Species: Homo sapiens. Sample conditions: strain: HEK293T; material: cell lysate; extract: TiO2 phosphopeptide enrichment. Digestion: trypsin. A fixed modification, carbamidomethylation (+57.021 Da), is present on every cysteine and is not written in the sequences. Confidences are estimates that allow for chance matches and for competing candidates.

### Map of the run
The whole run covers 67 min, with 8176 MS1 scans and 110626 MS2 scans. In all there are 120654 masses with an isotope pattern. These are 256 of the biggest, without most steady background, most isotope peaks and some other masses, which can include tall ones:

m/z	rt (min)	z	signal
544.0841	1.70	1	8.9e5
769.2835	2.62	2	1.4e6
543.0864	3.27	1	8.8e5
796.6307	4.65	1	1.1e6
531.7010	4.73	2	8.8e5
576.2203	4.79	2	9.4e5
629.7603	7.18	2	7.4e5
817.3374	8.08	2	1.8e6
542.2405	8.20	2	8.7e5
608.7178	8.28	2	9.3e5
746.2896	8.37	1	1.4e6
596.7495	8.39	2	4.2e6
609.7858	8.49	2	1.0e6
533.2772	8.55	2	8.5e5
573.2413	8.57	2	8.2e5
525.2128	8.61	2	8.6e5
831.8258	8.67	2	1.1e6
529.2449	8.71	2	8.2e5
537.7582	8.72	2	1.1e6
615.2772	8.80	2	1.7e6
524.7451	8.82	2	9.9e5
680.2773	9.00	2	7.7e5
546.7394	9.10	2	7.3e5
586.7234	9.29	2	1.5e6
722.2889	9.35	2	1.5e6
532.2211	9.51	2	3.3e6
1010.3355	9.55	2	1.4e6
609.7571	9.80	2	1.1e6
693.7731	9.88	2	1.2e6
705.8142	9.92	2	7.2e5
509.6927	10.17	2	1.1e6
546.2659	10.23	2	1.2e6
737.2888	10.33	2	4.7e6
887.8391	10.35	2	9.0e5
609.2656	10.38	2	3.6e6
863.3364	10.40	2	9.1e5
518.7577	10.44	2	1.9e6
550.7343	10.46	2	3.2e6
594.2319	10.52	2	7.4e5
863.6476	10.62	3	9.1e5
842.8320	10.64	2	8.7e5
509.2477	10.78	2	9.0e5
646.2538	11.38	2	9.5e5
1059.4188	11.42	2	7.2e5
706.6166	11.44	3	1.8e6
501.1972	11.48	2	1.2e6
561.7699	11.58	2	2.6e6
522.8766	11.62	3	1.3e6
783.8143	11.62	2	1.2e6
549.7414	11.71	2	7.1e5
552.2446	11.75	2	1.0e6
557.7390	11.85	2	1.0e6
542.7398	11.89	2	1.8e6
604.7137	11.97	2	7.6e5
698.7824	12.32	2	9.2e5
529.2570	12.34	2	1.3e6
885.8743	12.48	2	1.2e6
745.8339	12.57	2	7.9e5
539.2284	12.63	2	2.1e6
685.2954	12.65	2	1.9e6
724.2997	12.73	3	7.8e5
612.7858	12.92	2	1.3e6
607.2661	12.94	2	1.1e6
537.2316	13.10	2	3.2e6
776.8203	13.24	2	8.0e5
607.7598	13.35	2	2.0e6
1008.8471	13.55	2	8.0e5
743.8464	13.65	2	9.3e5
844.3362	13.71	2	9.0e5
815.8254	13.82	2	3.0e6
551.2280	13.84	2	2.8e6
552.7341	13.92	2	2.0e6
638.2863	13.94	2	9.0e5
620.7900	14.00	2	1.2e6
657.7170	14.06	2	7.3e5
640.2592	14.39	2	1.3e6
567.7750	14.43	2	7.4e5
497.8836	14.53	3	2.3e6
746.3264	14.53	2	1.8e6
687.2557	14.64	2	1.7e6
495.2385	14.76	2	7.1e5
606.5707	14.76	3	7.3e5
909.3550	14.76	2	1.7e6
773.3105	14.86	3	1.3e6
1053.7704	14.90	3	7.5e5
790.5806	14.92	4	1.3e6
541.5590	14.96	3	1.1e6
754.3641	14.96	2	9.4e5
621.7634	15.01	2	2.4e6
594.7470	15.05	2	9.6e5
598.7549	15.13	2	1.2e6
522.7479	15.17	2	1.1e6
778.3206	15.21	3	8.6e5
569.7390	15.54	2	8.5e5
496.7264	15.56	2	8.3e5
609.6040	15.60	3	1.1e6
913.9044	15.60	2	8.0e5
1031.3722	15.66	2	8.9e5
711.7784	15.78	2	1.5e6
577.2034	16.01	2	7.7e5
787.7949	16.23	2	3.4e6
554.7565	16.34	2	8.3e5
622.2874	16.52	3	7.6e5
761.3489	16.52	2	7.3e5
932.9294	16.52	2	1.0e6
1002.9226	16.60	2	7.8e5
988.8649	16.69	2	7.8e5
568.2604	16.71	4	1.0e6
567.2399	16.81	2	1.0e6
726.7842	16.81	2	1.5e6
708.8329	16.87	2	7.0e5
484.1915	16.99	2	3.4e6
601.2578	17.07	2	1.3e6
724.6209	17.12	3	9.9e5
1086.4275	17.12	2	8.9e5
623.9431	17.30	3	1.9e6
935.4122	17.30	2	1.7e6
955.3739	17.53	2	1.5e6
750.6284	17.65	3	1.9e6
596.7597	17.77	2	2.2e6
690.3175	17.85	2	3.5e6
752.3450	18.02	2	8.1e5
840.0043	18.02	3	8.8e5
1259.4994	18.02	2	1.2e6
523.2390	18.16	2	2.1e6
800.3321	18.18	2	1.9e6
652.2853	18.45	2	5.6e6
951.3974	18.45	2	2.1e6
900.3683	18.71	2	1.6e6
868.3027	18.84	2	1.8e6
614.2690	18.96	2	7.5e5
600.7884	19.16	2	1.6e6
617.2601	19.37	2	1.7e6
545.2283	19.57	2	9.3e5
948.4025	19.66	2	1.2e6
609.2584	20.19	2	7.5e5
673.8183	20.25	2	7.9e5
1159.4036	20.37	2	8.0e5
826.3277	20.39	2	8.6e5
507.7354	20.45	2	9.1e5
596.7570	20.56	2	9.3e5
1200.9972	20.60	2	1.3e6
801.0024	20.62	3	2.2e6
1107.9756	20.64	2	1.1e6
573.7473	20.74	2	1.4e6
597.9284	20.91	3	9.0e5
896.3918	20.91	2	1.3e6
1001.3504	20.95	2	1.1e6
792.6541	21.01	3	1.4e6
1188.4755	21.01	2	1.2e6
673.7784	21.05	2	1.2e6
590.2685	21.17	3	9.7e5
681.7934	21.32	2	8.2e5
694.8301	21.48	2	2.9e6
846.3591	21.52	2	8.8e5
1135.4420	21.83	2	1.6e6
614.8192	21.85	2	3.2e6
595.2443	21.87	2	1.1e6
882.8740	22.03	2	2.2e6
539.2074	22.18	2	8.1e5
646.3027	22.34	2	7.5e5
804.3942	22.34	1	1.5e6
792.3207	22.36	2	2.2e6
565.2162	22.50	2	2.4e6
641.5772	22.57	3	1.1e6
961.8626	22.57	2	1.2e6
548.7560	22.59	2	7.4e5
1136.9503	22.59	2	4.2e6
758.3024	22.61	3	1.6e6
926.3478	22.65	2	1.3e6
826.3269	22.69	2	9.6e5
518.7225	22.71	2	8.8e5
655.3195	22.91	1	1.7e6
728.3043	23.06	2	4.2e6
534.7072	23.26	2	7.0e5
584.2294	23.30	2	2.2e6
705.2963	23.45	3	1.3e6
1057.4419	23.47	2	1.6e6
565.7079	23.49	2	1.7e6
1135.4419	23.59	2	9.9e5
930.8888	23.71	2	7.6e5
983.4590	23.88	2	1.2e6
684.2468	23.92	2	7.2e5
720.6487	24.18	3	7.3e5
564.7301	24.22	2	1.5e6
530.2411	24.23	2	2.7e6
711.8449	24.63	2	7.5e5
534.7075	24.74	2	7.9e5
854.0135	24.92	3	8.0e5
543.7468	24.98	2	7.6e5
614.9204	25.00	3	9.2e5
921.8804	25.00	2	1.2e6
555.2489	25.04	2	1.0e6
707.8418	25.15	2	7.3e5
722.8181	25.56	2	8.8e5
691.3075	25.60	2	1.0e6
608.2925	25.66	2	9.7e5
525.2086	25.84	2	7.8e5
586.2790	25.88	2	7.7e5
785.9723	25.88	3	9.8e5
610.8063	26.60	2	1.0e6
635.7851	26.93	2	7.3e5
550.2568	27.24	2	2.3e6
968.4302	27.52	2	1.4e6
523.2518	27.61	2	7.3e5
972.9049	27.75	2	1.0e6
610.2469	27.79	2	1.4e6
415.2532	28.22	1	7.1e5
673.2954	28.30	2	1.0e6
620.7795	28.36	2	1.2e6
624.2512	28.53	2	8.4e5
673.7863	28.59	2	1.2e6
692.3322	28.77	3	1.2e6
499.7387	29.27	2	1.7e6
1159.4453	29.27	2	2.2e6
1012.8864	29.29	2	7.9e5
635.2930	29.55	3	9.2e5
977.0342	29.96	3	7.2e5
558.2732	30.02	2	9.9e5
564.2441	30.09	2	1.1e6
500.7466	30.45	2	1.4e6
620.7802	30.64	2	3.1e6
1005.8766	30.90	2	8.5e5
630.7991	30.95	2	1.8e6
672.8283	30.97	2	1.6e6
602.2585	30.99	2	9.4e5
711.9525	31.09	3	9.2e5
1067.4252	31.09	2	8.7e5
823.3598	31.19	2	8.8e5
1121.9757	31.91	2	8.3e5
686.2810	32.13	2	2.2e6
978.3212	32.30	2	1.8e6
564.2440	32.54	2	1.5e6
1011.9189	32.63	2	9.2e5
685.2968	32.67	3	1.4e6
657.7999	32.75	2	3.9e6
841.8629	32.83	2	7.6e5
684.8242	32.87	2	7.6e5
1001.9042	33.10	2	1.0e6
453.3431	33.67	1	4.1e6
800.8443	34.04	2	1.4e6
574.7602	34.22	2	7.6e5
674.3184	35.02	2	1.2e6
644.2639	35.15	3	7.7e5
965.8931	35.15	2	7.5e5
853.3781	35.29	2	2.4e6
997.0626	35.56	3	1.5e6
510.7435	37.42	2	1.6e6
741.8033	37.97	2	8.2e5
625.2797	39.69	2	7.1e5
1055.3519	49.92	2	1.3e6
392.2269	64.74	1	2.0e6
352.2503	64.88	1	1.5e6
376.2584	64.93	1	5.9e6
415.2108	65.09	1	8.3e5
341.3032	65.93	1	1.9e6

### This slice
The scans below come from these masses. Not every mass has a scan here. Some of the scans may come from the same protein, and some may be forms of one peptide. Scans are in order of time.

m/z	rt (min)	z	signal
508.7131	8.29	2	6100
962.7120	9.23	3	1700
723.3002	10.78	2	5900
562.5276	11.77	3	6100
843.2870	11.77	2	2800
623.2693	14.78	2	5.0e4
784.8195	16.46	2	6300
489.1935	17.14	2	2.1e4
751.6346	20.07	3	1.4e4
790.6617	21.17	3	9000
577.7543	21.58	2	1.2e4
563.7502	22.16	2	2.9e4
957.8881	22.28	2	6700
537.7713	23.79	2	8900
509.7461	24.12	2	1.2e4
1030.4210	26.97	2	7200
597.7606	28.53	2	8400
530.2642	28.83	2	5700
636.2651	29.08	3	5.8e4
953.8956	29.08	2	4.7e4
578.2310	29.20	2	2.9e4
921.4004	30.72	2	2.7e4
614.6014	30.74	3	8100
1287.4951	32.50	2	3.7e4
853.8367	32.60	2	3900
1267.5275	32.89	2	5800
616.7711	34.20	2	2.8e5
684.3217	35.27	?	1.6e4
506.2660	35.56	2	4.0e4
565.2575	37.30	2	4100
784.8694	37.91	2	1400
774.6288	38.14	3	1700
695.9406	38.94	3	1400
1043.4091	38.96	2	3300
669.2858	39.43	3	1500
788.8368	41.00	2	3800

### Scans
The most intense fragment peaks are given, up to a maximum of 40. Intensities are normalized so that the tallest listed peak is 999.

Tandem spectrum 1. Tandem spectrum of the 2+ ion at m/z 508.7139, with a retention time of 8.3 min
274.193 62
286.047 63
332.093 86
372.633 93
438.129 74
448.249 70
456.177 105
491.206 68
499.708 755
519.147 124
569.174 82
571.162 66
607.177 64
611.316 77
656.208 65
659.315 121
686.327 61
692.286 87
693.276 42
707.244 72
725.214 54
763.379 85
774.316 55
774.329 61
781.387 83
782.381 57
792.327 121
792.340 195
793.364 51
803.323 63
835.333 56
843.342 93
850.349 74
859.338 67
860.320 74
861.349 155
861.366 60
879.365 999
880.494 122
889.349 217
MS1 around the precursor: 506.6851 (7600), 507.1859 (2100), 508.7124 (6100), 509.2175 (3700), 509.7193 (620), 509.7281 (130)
Hits: {"HSTY[Phospho]SSVR": "95%"}
Peak assignments:
m/z 879.365: y7
m/z 499.708: prec-H2O(2+)
m/z 861.349: y7-H2O
m/z 519.147: STY[Phospho]S internal
m/z 792.327: y6
m/z 569.174: b4
m/z 448.249: y4
m/z 656.208: b5
m/z 774.316: y6-H2O

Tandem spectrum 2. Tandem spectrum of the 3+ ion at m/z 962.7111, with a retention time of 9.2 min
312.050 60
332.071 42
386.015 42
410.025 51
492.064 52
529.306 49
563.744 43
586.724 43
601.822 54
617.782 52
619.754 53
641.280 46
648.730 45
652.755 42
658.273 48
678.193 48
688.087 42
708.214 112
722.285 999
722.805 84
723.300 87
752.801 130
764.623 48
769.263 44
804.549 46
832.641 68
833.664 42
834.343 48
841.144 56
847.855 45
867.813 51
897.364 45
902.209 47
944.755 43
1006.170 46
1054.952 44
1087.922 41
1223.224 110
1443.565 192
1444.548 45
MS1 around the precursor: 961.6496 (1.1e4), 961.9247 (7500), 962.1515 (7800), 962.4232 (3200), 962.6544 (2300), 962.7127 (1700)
Hits: unidentified

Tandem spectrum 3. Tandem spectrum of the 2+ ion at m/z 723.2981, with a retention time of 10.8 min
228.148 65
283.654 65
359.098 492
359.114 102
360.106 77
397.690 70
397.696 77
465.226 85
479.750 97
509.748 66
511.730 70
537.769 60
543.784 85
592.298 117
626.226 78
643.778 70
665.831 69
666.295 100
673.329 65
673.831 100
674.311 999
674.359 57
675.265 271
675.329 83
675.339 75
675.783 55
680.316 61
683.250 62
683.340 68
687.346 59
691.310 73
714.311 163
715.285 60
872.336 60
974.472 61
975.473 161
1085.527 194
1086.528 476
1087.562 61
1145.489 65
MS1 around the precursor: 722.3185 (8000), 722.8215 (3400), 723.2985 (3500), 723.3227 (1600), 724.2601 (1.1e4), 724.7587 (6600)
Hits: {"KDDSQS[Phospho]LADDSGK": "30%", "KDDSQSLADDS[Phospho]GK": "20%", "KDDS[Phospho]QSLADDSGK": "10%"}
The peaks do not settle the modification site.
Peak assignments (top candidate):
m/z 674.311: prec-H3PO4(2+)
m/z 872.336: y8

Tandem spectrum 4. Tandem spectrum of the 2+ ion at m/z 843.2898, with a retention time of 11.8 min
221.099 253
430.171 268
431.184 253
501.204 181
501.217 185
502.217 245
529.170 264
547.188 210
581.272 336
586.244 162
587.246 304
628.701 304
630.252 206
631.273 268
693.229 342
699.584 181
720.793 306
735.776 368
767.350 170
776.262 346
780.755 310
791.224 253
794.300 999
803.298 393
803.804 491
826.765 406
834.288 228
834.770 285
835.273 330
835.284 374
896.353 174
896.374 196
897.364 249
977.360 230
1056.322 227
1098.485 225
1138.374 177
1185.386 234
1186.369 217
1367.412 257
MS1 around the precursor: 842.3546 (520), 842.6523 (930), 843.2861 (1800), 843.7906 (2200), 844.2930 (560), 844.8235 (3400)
Hits: {"HYEAEHEY[Phospho]Y[Phospho]ER": "99%"}
Peak assignments:
m/z 794.300: prec-H3PO4(2+)
m/z 693.229: y9(2+)
m/z 835.273: prec-NH3(2+) iso1
m/z 628.701: y8(2+)
m/z 834.770: prec-NH3(2+)
m/z 430.171: b3
m/z 1367.412: y9-H2O
m/z 1185.386: y7
m/z 834.288: prec-H2O(2+)
m/z 1056.322: y6
m/z 547.188: y3
m/z 630.252: b5
m/z 501.204: b4
m/z 896.353: b7

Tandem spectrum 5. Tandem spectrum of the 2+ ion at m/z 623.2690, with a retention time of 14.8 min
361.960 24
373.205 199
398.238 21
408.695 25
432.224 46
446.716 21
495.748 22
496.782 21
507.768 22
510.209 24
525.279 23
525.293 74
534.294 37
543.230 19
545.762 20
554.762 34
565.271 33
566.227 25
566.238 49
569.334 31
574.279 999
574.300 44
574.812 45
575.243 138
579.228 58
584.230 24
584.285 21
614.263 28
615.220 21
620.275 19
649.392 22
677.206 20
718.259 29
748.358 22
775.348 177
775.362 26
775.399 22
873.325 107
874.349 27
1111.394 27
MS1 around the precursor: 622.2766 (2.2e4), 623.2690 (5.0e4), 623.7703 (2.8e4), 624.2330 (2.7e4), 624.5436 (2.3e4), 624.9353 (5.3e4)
Hits: {"S[Phospho]VSRS[Phospho]PVPEK": "60%", "SVS[Phospho]RS[Phospho]PVPEK": "30%"}
The peaks do not settle the modification site.
Peak assignments (top candidate):
m/z 574.279: prec-H3PO4(2+)
m/z 373.205: y3
m/z 775.348: b7-H3PO4
m/z 873.325: b7
m/z 579.228: b5-H3PO4
m/z 569.334: y5
m/z 614.263: prec-H2O(2+)
m/z 510.209: b4
m/z 446.716: y7(2+)
m/z 677.206: b5

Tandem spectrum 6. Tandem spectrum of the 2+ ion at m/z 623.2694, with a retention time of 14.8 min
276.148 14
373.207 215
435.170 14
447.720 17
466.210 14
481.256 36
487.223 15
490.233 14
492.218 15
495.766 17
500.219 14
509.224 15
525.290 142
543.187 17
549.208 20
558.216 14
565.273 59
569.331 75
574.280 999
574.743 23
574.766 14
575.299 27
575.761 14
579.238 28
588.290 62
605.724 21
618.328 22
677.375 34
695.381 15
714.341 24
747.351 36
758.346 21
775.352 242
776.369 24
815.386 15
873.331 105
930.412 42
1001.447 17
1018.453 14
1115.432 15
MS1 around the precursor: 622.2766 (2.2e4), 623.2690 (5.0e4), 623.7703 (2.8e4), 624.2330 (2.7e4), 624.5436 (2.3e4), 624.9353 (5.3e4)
Hits: {"S[Phospho]VSRS[Phospho]PVPEK": "70%", "S[Phospho]VS[Phospho]RSPVPEK": "15%"}
The peaks do not settle the modification site.
Peak assignments (top candidate):
m/z 574.280: prec-H3PO4(2+)
m/z 775.352: b7-H3PO4
m/z 373.207: y3
m/z 873.331: b7
m/z 569.331: y5
m/z 579.238: b5-H3PO4
m/z 1001.447: b9-H3PO4
m/z 490.233: y8(2+)

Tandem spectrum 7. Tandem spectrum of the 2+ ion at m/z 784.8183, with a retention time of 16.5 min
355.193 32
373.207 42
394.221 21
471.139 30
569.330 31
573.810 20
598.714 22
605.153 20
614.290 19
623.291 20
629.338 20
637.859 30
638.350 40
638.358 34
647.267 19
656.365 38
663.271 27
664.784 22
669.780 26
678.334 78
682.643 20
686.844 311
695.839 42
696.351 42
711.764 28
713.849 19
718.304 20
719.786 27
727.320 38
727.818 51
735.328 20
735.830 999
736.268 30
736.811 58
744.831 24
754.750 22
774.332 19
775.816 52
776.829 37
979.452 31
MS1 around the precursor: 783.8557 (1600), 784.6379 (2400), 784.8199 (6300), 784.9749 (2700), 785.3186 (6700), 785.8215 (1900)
Hits: {"S[Phospho]RS[Phospho]VSRS[Phospho]PVPEK": "40%", "S[Phospho]RSVS[Phospho]RS[Phospho]PVPEK": "15%", "SRS[Phospho]VS[Phospho]RS[Phospho]PVPEK": "5%"}
The peaks do not settle the modification site.
Peak assignments (top candidate):
m/z 735.830: prec-H3PO4(2+)
m/z 775.816: prec-H2O(2+)
m/z 373.207: y3
m/z 638.350: y6-H3PO4
m/z 355.193: y3-H2O
m/z 569.330: y5
m/z 979.452: y8
m/z 711.764: b11(2+)
m/z 598.714: b9(2+)
m/z 718.304: y6-H2O
m/z 735.328: b6-H3PO4

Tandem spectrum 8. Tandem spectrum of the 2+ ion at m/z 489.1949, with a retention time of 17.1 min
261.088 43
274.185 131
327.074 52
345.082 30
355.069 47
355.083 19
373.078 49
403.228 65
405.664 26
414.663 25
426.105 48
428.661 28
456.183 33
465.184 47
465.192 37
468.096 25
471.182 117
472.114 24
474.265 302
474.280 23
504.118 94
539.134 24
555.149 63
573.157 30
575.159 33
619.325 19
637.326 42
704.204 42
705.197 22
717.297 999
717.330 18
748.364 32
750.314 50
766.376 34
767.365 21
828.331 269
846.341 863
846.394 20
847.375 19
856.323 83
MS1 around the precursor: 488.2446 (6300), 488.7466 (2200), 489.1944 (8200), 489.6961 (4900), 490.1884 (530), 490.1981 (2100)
Hits: {"MEY[Phospho]AEVR": "99%"}
Peak assignments:
m/z 717.297: y5
m/z 846.341: y6
m/z 474.265: y4
m/z 828.331: y6-H2O
m/z 274.185: y2
m/z 504.118: b3
m/z 403.228: y3
m/z 373.078: EY[Phospho] internal
m/z 355.069: EY[Phospho]-H2O internal
m/z 261.088: b2
m/z 704.204: b5
m/z 575.159: b4
m/z 573.157: EY[Phospho]AE internal
m/z 345.082: EY[Phospho]-CO internal
m/z 414.663: y6-H2O(2+)

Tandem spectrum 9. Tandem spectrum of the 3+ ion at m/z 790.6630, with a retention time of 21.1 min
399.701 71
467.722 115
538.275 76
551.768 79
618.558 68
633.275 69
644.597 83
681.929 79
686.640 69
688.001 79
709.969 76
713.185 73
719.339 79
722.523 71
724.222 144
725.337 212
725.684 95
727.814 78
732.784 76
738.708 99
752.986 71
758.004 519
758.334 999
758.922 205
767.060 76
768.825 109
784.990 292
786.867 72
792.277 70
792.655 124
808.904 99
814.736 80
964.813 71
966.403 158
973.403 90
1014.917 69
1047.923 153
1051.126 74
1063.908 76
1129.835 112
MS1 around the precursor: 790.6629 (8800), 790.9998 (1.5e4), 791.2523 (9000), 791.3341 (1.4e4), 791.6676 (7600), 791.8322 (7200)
Hits: {"DVLLS[Phospho]S[Phospho]SSRTDDHHGTEEPK": "20%", "DVLLS[Phospho]SS[Phospho]SRTDDHHGTEEPK": "10%", "DVLLS[Phospho]SSS[Phospho]RTDDHHGTEEPK": "10%", "DVLLSS[Phospho]S[Phospho]SRTDDHHGTEEPK": "5%"}
The peaks do not settle the modification site.
Peak assignments (top candidate):
m/z 758.334: prec-H3PO4(3+) iso1
m/z 758.004: prec-H3PO4(3+)
m/z 784.990: prec-NH3(3+)
m/z 467.722: y8(2+)
m/z 1063.908: b18(2+)
m/z 633.275: y11(2+)
m/z 1014.917: b18-H3PO4(2+)

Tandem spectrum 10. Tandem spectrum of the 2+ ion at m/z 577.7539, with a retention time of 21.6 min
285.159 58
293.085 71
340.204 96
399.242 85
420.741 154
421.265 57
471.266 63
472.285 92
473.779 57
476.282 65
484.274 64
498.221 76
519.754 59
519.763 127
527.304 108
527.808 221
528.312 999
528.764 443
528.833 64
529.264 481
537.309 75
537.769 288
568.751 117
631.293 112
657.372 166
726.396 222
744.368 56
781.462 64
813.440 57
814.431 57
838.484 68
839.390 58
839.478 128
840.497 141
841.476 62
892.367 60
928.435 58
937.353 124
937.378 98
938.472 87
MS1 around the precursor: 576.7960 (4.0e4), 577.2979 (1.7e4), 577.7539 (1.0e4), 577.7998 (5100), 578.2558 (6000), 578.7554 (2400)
Hits: {"RSS[Phospho]LY[Phospho]GIAK": "50%", "RS[Phospho]SLY[Phospho]GIAK": "35%"}
The peaks do not settle the modification site.
Peak assignments (top candidate):
m/z 529.264: prec-H3PO4(2+) iso1
m/z 528.764: prec-H3PO4(2+)
m/z 937.353: b7
m/z 568.751: prec-H2O(2+)
m/z 631.293: y5
m/z 839.390: b7-H3PO4
m/z 744.368: y6

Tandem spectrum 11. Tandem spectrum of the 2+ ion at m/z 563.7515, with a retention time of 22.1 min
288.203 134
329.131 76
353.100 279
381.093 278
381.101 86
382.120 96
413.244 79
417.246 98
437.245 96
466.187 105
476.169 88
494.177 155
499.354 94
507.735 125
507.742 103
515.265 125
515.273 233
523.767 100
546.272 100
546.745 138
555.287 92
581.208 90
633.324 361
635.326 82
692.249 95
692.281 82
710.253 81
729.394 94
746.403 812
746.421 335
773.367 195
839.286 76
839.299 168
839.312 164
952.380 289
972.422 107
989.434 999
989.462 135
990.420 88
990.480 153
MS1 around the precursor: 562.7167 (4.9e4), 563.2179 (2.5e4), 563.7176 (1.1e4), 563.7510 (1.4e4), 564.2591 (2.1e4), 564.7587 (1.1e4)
Hits: {"HY[Phospho]LSEELR": "99%"}
Peak assignments:
m/z 989.434: y7
m/z 746.403: y6
m/z 633.324: y5
m/z 952.380: b7
m/z 353.100: a2
m/z 381.093: b2
m/z 839.299: b6
m/z 494.177: b3
m/z 288.203: y2
m/z 972.422: y7-NH3
m/z 466.187: a3
m/z 417.246: y3
m/z 692.249: b5-H2O
m/z 581.208: b4
m/z 476.169: b3-H2O
m/z 710.253: b5

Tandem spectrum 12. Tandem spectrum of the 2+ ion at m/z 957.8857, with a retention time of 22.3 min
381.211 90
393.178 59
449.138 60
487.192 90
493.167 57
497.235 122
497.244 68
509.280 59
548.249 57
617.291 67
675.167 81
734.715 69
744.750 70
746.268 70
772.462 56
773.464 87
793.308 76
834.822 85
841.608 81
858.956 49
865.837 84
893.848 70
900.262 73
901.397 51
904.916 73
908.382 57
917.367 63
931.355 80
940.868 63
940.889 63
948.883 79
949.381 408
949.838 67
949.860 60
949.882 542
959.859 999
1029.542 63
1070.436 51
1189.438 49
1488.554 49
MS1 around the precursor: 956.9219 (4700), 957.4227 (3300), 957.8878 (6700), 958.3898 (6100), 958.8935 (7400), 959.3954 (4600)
Hits: {"QGQISSNY[Phospho]DDAM[Oxidation]QFSK": "70%", "QGQISS[Phospho]NYDDAM[Oxidation]QFSK": "15%"}
The peaks do not settle the modification site.
Peak assignments (top candidate):
m/z 949.882: prec-NH3(2+) iso1
m/z 949.381: prec-NH3(2+)
m/z 497.235: b5-NH3
m/z 381.211: y3
m/z 948.883: prec-H2O(2+)
m/z 893.848: y15(2+)
m/z 509.280: y4
m/z 1488.554: y12

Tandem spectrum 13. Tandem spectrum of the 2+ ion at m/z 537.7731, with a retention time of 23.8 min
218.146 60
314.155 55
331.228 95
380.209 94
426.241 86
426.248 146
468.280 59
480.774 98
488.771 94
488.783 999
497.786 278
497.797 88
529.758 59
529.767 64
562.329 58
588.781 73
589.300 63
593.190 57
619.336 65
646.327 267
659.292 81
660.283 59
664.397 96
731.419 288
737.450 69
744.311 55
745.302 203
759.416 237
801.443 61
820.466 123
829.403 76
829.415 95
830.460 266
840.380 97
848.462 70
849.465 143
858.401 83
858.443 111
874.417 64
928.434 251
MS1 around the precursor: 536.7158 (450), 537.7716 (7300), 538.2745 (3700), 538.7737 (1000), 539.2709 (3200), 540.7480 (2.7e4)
Hits: {"RSS[Phospho]LYGIAK": "60%", "RS[Phospho]SLYGIAK": "40%"}
The peaks do not settle the modification site.
Peak assignments (top candidate):
m/z 488.783: prec-H3PO4(2+)
m/z 646.327: b6-H3PO4
m/z 830.460: b8-H3PO4
m/z 928.434: b8
m/z 759.416: b7-H3PO4
m/z 426.248: b4-H3PO4
m/z 820.466: y8-H3PO4
m/z 840.380: b7-NH3
m/z 664.397: y6
m/z 331.228: y3
m/z 380.209: b7-H3PO4(2+)
m/z 589.300: b5-H3PO4
m/z 218.146: y2
m/z 744.311: b6

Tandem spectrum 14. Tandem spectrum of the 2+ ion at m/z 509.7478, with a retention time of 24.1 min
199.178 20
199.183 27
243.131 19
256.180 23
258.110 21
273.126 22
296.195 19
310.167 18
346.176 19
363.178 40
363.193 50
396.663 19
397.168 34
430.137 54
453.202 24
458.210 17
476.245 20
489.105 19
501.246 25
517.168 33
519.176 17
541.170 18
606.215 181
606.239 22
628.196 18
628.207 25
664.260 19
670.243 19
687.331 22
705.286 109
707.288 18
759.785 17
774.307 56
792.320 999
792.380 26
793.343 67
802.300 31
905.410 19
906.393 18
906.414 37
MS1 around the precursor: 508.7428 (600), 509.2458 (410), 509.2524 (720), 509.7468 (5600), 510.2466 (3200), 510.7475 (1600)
Hits: {"LISVY[Phospho]SEK": "99%"}
Peak assignments:
m/z 792.320: y6
m/z 606.215: y4
m/z 705.286: y5
m/z 774.307: y6-H2O
m/z 430.137: SVY[Phospho] internal
m/z 363.193: y3
m/z 517.168: SVY[Phospho]S internal
m/z 453.202: y7(2+)
m/z 199.178: a2
m/z 905.410: y7
m/z 396.663: y6(2+)
m/z 296.195: b3-H2O

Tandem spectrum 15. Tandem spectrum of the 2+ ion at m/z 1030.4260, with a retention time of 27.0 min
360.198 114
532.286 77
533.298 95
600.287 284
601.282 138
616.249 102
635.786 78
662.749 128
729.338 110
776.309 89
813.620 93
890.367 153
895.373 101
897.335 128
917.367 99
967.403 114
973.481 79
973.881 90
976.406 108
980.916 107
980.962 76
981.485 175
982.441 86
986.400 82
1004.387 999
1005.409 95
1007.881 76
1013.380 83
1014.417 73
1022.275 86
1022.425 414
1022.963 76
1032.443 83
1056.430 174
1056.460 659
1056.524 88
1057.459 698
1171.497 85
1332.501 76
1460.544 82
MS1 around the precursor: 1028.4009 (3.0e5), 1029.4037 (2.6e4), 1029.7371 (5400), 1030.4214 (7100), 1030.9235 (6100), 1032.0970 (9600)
Hits: {"IDLEEECDPPSY[Phospho]TAGQR": "75%", "IDLEEECDPPS[Phospho]YTAGQR": "10%"}
The peaks do not settle the modification site.
Peak assignments (top candidate):
m/z 1004.387: b8
m/z 1057.459: y9 iso1
m/z 1056.460: y9
m/z 600.287: b5
m/z 360.198: y3
m/z 729.338: b6
m/z 973.881: y16(2+)
m/z 1171.497: y10
m/z 1460.544: y12
m/z 532.286: y5

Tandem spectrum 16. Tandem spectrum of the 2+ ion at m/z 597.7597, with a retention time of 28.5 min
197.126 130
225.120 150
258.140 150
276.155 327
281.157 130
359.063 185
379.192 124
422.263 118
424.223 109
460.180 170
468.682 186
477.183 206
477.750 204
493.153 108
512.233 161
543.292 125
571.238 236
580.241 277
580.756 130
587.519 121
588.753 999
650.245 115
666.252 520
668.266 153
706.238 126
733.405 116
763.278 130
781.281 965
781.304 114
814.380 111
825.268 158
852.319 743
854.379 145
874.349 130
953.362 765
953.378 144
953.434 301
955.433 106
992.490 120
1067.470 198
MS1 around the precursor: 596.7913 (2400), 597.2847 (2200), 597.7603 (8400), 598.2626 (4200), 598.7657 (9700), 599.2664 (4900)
Hits: {"QLTADY[Phospho]FEK": "99%"}
Peak assignments:
m/z 588.753: prec-H2O(2+)
m/z 781.281: y5
m/z 953.362: y7
m/z 852.319: y6
m/z 666.252: y4
m/z 276.155: y2
m/z 477.183: y7(2+)
m/z 359.063: DY[Phospho] internal
m/z 512.233: b5-NH3
m/z 225.120: b2-NH3
m/z 763.278: y5-H2O

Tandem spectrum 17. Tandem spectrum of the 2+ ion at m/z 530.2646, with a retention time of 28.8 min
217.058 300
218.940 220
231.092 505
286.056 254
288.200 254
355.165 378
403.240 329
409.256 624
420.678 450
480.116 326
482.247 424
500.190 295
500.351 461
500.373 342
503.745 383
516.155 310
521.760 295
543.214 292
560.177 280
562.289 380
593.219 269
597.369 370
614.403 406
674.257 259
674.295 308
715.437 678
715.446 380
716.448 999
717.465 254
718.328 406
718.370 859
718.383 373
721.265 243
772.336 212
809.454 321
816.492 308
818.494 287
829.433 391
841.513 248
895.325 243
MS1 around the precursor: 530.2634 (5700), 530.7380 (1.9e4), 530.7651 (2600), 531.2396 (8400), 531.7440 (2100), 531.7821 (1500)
Hits: {"Y[Phospho]TTNLVIR": "95%"}
Peak assignments:
m/z 500.351: y4
m/z 614.403: y5
m/z 715.446: y6
m/z 597.369: y5-NH3
m/z 816.492: y7
m/z 521.760: prec-NH3(2+)
m/z 560.177: b4
m/z 288.200: y2
m/z 772.336: b6

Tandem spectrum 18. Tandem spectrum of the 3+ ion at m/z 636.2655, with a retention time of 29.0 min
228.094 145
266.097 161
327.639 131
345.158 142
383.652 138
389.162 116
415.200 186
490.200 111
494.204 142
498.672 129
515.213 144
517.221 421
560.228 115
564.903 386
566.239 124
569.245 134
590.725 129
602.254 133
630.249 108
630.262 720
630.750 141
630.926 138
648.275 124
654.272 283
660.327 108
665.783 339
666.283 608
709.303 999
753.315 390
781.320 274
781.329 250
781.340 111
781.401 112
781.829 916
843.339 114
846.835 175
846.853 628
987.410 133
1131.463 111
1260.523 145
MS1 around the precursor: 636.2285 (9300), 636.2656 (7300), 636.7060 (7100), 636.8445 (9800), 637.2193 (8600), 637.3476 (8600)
Hits: {"DVMGSSAGAGSGEFHVY[Phospho]R": "99%"}
Peak assignments:
m/z 709.303: y13(2+)
m/z 630.262: y11(2+)
m/z 846.853: y16(2+)
m/z 517.221: y3
m/z 564.903: y16(3+)
m/z 665.783: y12(2+)
m/z 654.272: y4
m/z 781.329: y15(2+)
m/z 494.204: y7(2+)
m/z 987.410: y7
m/z 327.639: y4(2+)
m/z 648.275: b7
m/z 566.239: y9(2+)
m/z 490.200: b5
m/z 1131.463: y9
m/z 630.249: b7-H2O

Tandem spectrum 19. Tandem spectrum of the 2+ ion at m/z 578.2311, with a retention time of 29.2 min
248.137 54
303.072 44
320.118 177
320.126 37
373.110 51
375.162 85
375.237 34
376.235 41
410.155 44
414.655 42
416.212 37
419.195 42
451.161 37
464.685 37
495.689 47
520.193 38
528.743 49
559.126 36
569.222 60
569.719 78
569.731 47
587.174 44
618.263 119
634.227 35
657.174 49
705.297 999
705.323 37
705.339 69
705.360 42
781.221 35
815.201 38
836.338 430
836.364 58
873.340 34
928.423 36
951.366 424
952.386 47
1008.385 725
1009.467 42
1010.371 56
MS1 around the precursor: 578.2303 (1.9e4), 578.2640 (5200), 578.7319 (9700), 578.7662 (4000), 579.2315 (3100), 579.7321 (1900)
Hits: {"FGDMSY[Phospho]SIR": "99%"}
Peak assignments:
m/z 705.297: y5
m/z 1008.385: y8
m/z 836.338: y6
m/z 951.366: y7
m/z 618.263: y4
m/z 569.719: prec-NH3(2+)
m/z 569.222: prec-H2O(2+)
m/z 495.689: y8-H2O(2+)
m/z 410.155: y6-NH3(2+)
m/z 520.193: b5-H2O
m/z 451.161: b4
m/z 320.126: b3
m/z 781.221: b6
m/z 375.237: y3

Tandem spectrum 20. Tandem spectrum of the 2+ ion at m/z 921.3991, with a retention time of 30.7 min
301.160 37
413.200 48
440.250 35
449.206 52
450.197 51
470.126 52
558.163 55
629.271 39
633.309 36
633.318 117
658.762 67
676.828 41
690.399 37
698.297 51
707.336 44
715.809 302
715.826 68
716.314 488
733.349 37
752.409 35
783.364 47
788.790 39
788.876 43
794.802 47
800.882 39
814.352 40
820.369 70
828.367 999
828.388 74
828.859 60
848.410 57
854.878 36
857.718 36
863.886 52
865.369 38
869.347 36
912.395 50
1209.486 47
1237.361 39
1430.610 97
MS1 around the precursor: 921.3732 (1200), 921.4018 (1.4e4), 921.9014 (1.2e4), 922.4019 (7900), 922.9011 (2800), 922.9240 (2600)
Hits: {"DAPQPY[Phospho]ELNTAINCR": "90%"}
Peak assignments:
m/z 828.367: y13(2+)
m/z 716.314: y11(2+) iso1
m/z 715.809: y11(2+)
m/z 633.318: y5
m/z 1430.610: y11
m/z 658.762: y10-NH3(2+)
m/z 848.410: y7
m/z 863.886: y14(2+)
m/z 912.395: prec-H2O(2+)
m/z 1209.486: b10
m/z 854.878: y14-H2O(2+)

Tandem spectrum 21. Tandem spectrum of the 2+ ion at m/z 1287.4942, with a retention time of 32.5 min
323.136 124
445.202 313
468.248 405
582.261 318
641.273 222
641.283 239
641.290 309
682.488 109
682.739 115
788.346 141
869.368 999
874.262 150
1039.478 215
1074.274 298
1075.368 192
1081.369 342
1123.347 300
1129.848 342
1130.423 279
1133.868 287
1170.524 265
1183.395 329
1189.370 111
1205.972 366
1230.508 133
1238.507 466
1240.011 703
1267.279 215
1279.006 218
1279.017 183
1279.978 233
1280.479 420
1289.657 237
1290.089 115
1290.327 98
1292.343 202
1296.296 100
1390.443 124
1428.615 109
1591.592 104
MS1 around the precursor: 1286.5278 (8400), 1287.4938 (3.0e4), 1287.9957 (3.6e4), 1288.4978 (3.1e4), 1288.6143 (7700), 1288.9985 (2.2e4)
Hits: {"QASASY[Phospho]DSEEEEEGLPMSYDEK": "55%"}
Peak assignments:
m/z 869.368: y7
m/z 1238.507: prec-H3PO4(2+)
m/z 445.202: b5
m/z 641.273: y5
m/z 1039.478: y9

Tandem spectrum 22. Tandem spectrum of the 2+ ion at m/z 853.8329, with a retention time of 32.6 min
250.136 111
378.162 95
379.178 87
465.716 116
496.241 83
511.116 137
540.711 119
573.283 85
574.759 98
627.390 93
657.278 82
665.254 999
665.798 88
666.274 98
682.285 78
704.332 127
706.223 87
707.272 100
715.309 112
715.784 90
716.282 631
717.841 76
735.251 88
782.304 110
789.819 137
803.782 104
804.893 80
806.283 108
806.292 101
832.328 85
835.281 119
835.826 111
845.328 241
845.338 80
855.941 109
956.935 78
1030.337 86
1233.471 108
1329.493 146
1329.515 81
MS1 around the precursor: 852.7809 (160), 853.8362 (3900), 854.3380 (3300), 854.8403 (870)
Hits: {"EFTPY[Phospho]DYSQSDFK": "50%", "EFTPYDY[Phospho]SQSDFK": "35%"}
The peaks do not settle the modification site.
Peak assignments (top candidate):
m/z 665.254: y10(2+)
m/z 845.328: prec-NH3(2+)
m/z 1329.493: y10
m/z 707.272: y11-NH3(2+)
m/z 378.162: b3
m/z 715.784: y11(2+)
m/z 496.241: y4

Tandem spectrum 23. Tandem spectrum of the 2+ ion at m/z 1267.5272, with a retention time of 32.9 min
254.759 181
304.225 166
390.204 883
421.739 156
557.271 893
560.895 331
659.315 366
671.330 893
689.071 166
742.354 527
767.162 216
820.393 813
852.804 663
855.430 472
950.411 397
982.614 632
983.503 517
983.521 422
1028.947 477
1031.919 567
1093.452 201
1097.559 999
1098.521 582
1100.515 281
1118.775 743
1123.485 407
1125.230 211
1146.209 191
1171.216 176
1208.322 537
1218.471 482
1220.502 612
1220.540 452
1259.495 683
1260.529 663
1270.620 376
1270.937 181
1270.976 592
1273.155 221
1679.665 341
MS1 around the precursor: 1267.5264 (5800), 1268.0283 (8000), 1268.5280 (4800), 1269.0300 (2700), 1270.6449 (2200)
Hits: {"WEQINALGADNEY[Phospho]SSQEESQR": "80%"}
Peak assignments:
m/z 557.271: b4
m/z 390.204: y3
m/z 1098.521: b10
m/z 742.354: b6
m/z 983.503: b9
m/z 855.430: b7
m/z 950.411: y8

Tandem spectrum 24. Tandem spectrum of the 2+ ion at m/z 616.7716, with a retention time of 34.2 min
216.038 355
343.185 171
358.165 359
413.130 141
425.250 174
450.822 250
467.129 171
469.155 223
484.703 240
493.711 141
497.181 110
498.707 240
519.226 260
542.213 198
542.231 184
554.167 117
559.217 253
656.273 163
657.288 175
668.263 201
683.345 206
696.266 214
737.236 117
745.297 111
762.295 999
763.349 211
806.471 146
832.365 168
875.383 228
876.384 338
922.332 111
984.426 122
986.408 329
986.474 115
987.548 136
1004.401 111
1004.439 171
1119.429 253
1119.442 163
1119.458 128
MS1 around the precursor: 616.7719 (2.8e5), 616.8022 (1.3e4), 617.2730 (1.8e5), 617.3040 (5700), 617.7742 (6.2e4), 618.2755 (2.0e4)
Hits: {"LDELY[Phospho]GTWR": "98%"}
Peak assignments:
m/z 762.295: y5
m/z 358.165: b3
m/z 986.408: y7-H2O
m/z 875.383: y6
m/z 696.266: b5-H2O
m/z 1004.439: y7
m/z 493.711: y7-H2O(2+)
m/z 1119.458: y8

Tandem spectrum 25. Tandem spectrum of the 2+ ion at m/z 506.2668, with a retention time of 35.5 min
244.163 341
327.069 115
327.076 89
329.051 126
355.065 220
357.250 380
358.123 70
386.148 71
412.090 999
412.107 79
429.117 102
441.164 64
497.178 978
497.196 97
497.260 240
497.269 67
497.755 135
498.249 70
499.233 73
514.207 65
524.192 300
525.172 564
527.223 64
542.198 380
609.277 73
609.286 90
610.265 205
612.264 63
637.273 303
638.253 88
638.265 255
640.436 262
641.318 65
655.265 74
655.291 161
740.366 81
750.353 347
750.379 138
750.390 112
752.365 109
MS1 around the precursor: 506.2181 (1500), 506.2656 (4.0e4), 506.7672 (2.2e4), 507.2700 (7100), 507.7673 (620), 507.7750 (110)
Hits: {"QY[Phospho]GLILPK": "99%"}
Peak assignments:
m/z 412.090: b3-NH3
m/z 525.172: b4-NH3
m/z 542.198: b4
m/z 357.250: y3
m/z 750.353: b6-H2O
m/z 244.163: y2
m/z 637.273: b5-H2O
m/z 524.192: b4-H2O
m/z 640.436: y6
m/z 497.260: prec-H2O(2+)
m/z 355.065: b2-NH3
m/z 655.291: b5
m/z 497.755: prec-NH3(2+)
m/z 429.117: b3
m/z 638.253: b5-NH3
m/z 514.207: a4
m/z 527.223: Y[Phospho]GLI internal

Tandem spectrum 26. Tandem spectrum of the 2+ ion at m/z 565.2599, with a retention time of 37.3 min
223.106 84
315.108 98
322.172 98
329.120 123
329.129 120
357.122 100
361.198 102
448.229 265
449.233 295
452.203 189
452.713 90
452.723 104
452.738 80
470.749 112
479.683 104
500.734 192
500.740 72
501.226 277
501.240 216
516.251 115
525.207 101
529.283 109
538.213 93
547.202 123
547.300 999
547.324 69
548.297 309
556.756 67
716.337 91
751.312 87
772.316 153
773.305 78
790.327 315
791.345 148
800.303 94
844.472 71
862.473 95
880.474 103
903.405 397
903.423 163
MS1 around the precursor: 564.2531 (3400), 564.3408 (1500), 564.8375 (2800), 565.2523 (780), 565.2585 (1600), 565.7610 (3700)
Hits: {"EPLY[Phospho]VSWR": "99%"}
Peak assignments:
m/z 547.300: y4
m/z 903.405: y6
m/z 790.327: y5
m/z 448.229: y3
m/z 501.240: y7(2+) iso1
m/z 500.734: y7(2+)
m/z 452.203: y6(2+)
m/z 772.316: y5-H2O
m/z 529.283: y4-H2O
m/z 361.198: y2
m/z 357.122: LY[Phospho] internal
m/z 322.172: b3-H2O
m/z 751.312: b6-H2O
m/z 773.305: y5-NH3

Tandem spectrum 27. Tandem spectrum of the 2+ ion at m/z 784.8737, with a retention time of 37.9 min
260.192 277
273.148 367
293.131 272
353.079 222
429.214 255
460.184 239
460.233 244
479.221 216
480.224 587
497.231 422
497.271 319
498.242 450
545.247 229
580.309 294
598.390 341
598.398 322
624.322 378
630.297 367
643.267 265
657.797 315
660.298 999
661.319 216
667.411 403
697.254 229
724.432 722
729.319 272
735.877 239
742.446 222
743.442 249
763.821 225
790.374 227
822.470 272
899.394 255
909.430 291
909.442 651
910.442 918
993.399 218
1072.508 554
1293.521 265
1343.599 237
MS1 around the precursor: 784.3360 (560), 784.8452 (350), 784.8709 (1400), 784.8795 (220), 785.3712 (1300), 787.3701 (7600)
Hits: {"[Gln->pyro-Glu]-QISGQYSGS[Phospho]PQLLK": "95%", "[Gln->pyro-Glu]-QISGQYS[Phospho]GSPQLLK": "5%"}
The peaks do not settle the modification site.
Peak assignments (top candidate):
m/z 660.298: b6
m/z 724.432: y7-H3PO4
m/z 909.442: y8
m/z 1072.508: y9
m/z 497.231: b5
m/z 667.411: y6-H3PO4
m/z 598.390: y5
m/z 580.309: y11-H3PO4(2+)
m/z 260.192: y2
m/z 729.319: b7-H2O
m/z 643.267: b6-NH3
m/z 735.877: prec-H3PO4(2+)
m/z 479.221: b5-H2O

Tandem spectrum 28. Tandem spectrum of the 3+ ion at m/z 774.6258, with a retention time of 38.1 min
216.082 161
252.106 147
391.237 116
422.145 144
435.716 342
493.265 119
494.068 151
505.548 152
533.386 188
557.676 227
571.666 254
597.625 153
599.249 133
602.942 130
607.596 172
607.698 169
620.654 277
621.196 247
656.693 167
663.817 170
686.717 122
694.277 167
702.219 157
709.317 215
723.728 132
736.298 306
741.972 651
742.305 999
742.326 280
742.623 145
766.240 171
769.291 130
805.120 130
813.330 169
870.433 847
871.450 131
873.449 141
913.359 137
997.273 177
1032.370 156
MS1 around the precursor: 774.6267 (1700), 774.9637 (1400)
Hits: {"REDES[Phospho]Y[Phospho]GY[Phospho]VLPNHMMLK": "65%"}
Peak assignments:
m/z 742.305: prec-H3PO4(3+) iso1
m/z 870.433: y7
m/z 741.972: prec-H3PO4(3+)
m/z 435.716: y7(2+)
m/z 620.654: b8(2+)
m/z 571.666: b8-H3PO4(2+)
m/z 621.196: b9-H3PO4(2+)
m/z 997.273: b7
m/z 766.240: b11-H2O(2+)
m/z 813.330: y12(2+)
m/z 599.249: b5-H3PO4
m/z 391.237: y3

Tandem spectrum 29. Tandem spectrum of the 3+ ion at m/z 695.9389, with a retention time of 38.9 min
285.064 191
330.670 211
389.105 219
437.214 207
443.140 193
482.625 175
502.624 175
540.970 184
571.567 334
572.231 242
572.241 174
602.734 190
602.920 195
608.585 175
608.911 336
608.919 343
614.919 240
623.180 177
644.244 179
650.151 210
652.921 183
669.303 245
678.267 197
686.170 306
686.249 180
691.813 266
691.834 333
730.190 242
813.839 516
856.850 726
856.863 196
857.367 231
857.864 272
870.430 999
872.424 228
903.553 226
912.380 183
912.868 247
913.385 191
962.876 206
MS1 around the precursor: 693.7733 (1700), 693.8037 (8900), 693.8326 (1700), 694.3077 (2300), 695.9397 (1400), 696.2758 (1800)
Hits: {"EDESY[Phospho]GY[Phospho]VLPNHMMLK": "60%"}
Peak assignments:
m/z 870.430: y7
m/z 856.850: y13(2+)
m/z 571.567: y13(3+)
m/z 686.170: b5-H2O
m/z 691.813: y11(2+)
m/z 912.868: y14-NH3(2+)
m/z 443.140: b4-H2O
m/z 912.380: y14-H2O(2+)

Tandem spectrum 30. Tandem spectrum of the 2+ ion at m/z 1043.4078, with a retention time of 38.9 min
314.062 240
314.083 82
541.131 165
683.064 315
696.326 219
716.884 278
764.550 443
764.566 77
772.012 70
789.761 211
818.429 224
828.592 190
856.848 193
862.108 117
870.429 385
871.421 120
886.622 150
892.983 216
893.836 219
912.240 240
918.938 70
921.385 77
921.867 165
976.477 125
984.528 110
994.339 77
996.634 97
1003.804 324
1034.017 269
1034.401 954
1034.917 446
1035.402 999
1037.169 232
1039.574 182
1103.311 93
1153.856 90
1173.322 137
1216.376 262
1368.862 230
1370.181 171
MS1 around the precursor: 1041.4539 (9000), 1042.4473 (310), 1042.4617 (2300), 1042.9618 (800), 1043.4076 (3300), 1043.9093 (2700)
Hits: {"EDESY[Phospho]GY[Phospho]VLPNHMMLK": "80%", "EDES[Phospho]YGY[Phospho]VLPNHMMLK": "10%"}
The peaks do not settle the modification site.
Peak assignments (top candidate):
m/z 1034.401: prec-H2O(2+)
m/z 870.429: y7
m/z 1216.376: b9
m/z 856.848: y13(2+)
m/z 1103.311: b8
m/z 921.385: y14(2+)

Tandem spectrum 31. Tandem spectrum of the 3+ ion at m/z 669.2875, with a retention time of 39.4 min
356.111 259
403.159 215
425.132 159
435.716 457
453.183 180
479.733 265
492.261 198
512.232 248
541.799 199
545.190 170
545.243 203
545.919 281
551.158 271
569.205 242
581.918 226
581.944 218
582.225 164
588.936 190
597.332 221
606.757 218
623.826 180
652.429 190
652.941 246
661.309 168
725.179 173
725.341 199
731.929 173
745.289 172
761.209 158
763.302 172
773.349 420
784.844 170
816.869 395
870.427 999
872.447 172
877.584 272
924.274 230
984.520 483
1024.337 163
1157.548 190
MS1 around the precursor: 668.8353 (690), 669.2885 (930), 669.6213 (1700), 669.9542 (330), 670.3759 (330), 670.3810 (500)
Hits: {"EDESYGY[Phospho]VLPNHMMLK": "45%", "EDESY[Phospho]GYVLPNHMMLK": "40%"}
The peaks do not settle the modification site.
Peak assignments (top candidate):
m/z 870.427: y7
m/z 435.716: y7(2+)
m/z 773.349: y12(2+)
m/z 816.869: y13(2+)
m/z 356.111: b3-H2O
m/z 924.274: b7
m/z 541.799: y9(2+)
m/z 492.261: y8(2+)

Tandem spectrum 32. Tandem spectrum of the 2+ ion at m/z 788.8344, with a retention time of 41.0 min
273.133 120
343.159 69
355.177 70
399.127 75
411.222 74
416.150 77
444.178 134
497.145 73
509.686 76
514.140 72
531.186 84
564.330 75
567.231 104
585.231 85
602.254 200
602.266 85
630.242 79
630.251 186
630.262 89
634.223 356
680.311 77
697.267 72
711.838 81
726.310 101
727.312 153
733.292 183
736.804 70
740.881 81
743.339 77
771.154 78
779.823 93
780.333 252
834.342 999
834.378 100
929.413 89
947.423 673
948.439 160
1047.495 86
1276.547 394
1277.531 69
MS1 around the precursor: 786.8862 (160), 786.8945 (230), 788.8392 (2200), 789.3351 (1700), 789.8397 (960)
Hits: {"NWDDVLTVDY[Phospho]TR": "99%"}
Peak assignments:
m/z 834.342: y6
m/z 947.423: y7
m/z 1276.547: y10
m/z 634.223: y4
m/z 602.254: a5
m/z 630.251: b5
m/z 733.292: y5
m/z 273.133: a2
m/z 726.310: b6-NH3
m/z 630.262: y10-NH3(2+)
m/z 929.413: y7-H2O
m/z 531.186: b4
m/z 743.339: b6
m/z 399.127: b3-NH3

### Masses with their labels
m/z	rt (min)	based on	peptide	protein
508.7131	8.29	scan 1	HSTY[Phospho]SSVR	SPECC1
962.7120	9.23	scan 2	not assigned	-
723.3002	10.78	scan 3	KDDSQS[Phospho]LADDSGK (only a guess)	ARID1B, if the peptide is right
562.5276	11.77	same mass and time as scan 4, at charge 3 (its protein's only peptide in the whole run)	HYEAEHEY[Phospho]Y[Phospho]ER	EPM2AIP1 (rests on one peptide)
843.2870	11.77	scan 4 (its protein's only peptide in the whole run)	HYEAEHEY[Phospho]Y[Phospho]ER	EPM2AIP1 (rests on one peptide)
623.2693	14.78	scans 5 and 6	S[Phospho]VSRS[Phospho]PVPEK (site uncertain)	SRSF5
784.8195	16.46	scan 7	S[Phospho]RS[Phospho]VSRS[Phospho]PVPEK (only a guess)	SRSF5, if the peptide is right
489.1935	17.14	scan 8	MEY[Phospho]AEVR	RABGGTA
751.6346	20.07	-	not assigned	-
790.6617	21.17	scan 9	DVLLS[Phospho]S[Phospho]SSRTDDHHGTEEPK (only a guess)	ZNF281, if the peptide is right
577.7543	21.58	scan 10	RSS[Phospho]LY[Phospho]GIAK (site uncertain)	DENND4C
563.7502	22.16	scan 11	HY[Phospho]LSEELR	MEPCE
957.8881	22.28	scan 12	QGQISSNY[Phospho]DDAM[Oxidation]QFSK (site uncertain)	ZNF281
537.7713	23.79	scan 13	RSS[Phospho]LYGIAK (site uncertain)	DENND4C
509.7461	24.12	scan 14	LISVY[Phospho]SEK	RPL4
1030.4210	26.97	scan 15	IDLEEECDPPSY[Phospho]TAGQR (site uncertain)	BRF1
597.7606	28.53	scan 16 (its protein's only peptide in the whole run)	QLTADY[Phospho]FEK	AP4B1 (rests on one peptide)
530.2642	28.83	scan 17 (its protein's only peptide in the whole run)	Y[Phospho]TTNLVIR	EIF2AK1 (rests on one peptide)
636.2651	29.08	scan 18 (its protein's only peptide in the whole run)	DVMGSSAGAGSGEFHVY[Phospho]R	PRKRIP1 (rests on one peptide)
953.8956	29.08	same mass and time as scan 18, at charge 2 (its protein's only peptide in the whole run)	DVMGSSAGAGSGEFHVY[Phospho]R	PRKRIP1 (rests on one peptide)
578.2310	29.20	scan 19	FGDMSY[Phospho]SIR	TPD52L1
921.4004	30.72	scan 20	DAPQPY[Phospho]ELNTAINCR	MEPCE
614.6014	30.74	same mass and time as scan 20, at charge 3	DAPQPY[Phospho]ELNTAINCR	MEPCE
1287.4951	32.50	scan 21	QASASY[Phospho]DSEEEEEGLPMSYDEK (uncertain)	BRD3, if the peptide is right
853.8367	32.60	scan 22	EFTPY[Phospho]DYSQSDFK (site uncertain)	EXOSC10
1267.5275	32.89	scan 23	WEQINALGADNEY[Phospho]SSQEESQR (uncertain)	UNC13B, if the peptide is right
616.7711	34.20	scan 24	LDELY[Phospho]GTWR	RPL4
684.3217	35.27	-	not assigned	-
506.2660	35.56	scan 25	QY[Phospho]GLILPK	NSRP1
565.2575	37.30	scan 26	EPLY[Phospho]VSWR	DENND4C
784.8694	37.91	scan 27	[Gln->pyro-Glu]-QISGQYSGS[Phospho]PQLLK (site uncertain)	DOCK7
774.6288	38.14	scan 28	REDES[Phospho]Y[Phospho]GY[Phospho]VLPNHMMLK (uncertain)	EXOSC10, if the peptide is right
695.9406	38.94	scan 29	EDESY[Phospho]GY[Phospho]VLPNHMMLK (uncertain)	EXOSC10, if the peptide is right
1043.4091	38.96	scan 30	EDESY[Phospho]GY[Phospho]VLPNHMMLK (site uncertain)	EXOSC10
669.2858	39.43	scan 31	EDESYGY[Phospho]VLPNHMMLK (site uncertain)	EXOSC10
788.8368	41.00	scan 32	NWDDVLTVDY[Phospho]TR	FLII

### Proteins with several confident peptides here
- Scans 10, 13 and 26: 2 peptides of DENN domain-containing protein 4C (DENND4C, Q5VZ89). These scans cover residues 1182-1190 and 1783-1790 of its 1909 residues.
- Scans 11 and 20: 2 peptides of 7SK snRNA methylphosphate capping enzyme (MEPCE, Q7L2J0). These scans cover residues 311-325 and 489-496 of its 689 residues.
- Scans 14 and 24: 2 peptides of Large ribosomal subunit protein uL4 (RPL4, P36578). These scans cover residues 7-14 and 260-268 of its 427 residues.
- Scans 22, 30 and 31: 2 peptides of Exosome complex component 10 (EXOSC10, Q01780). These scans cover residues 524-539 and 814-826 of its 885 residues. Scans 28 and 29 may belong here too.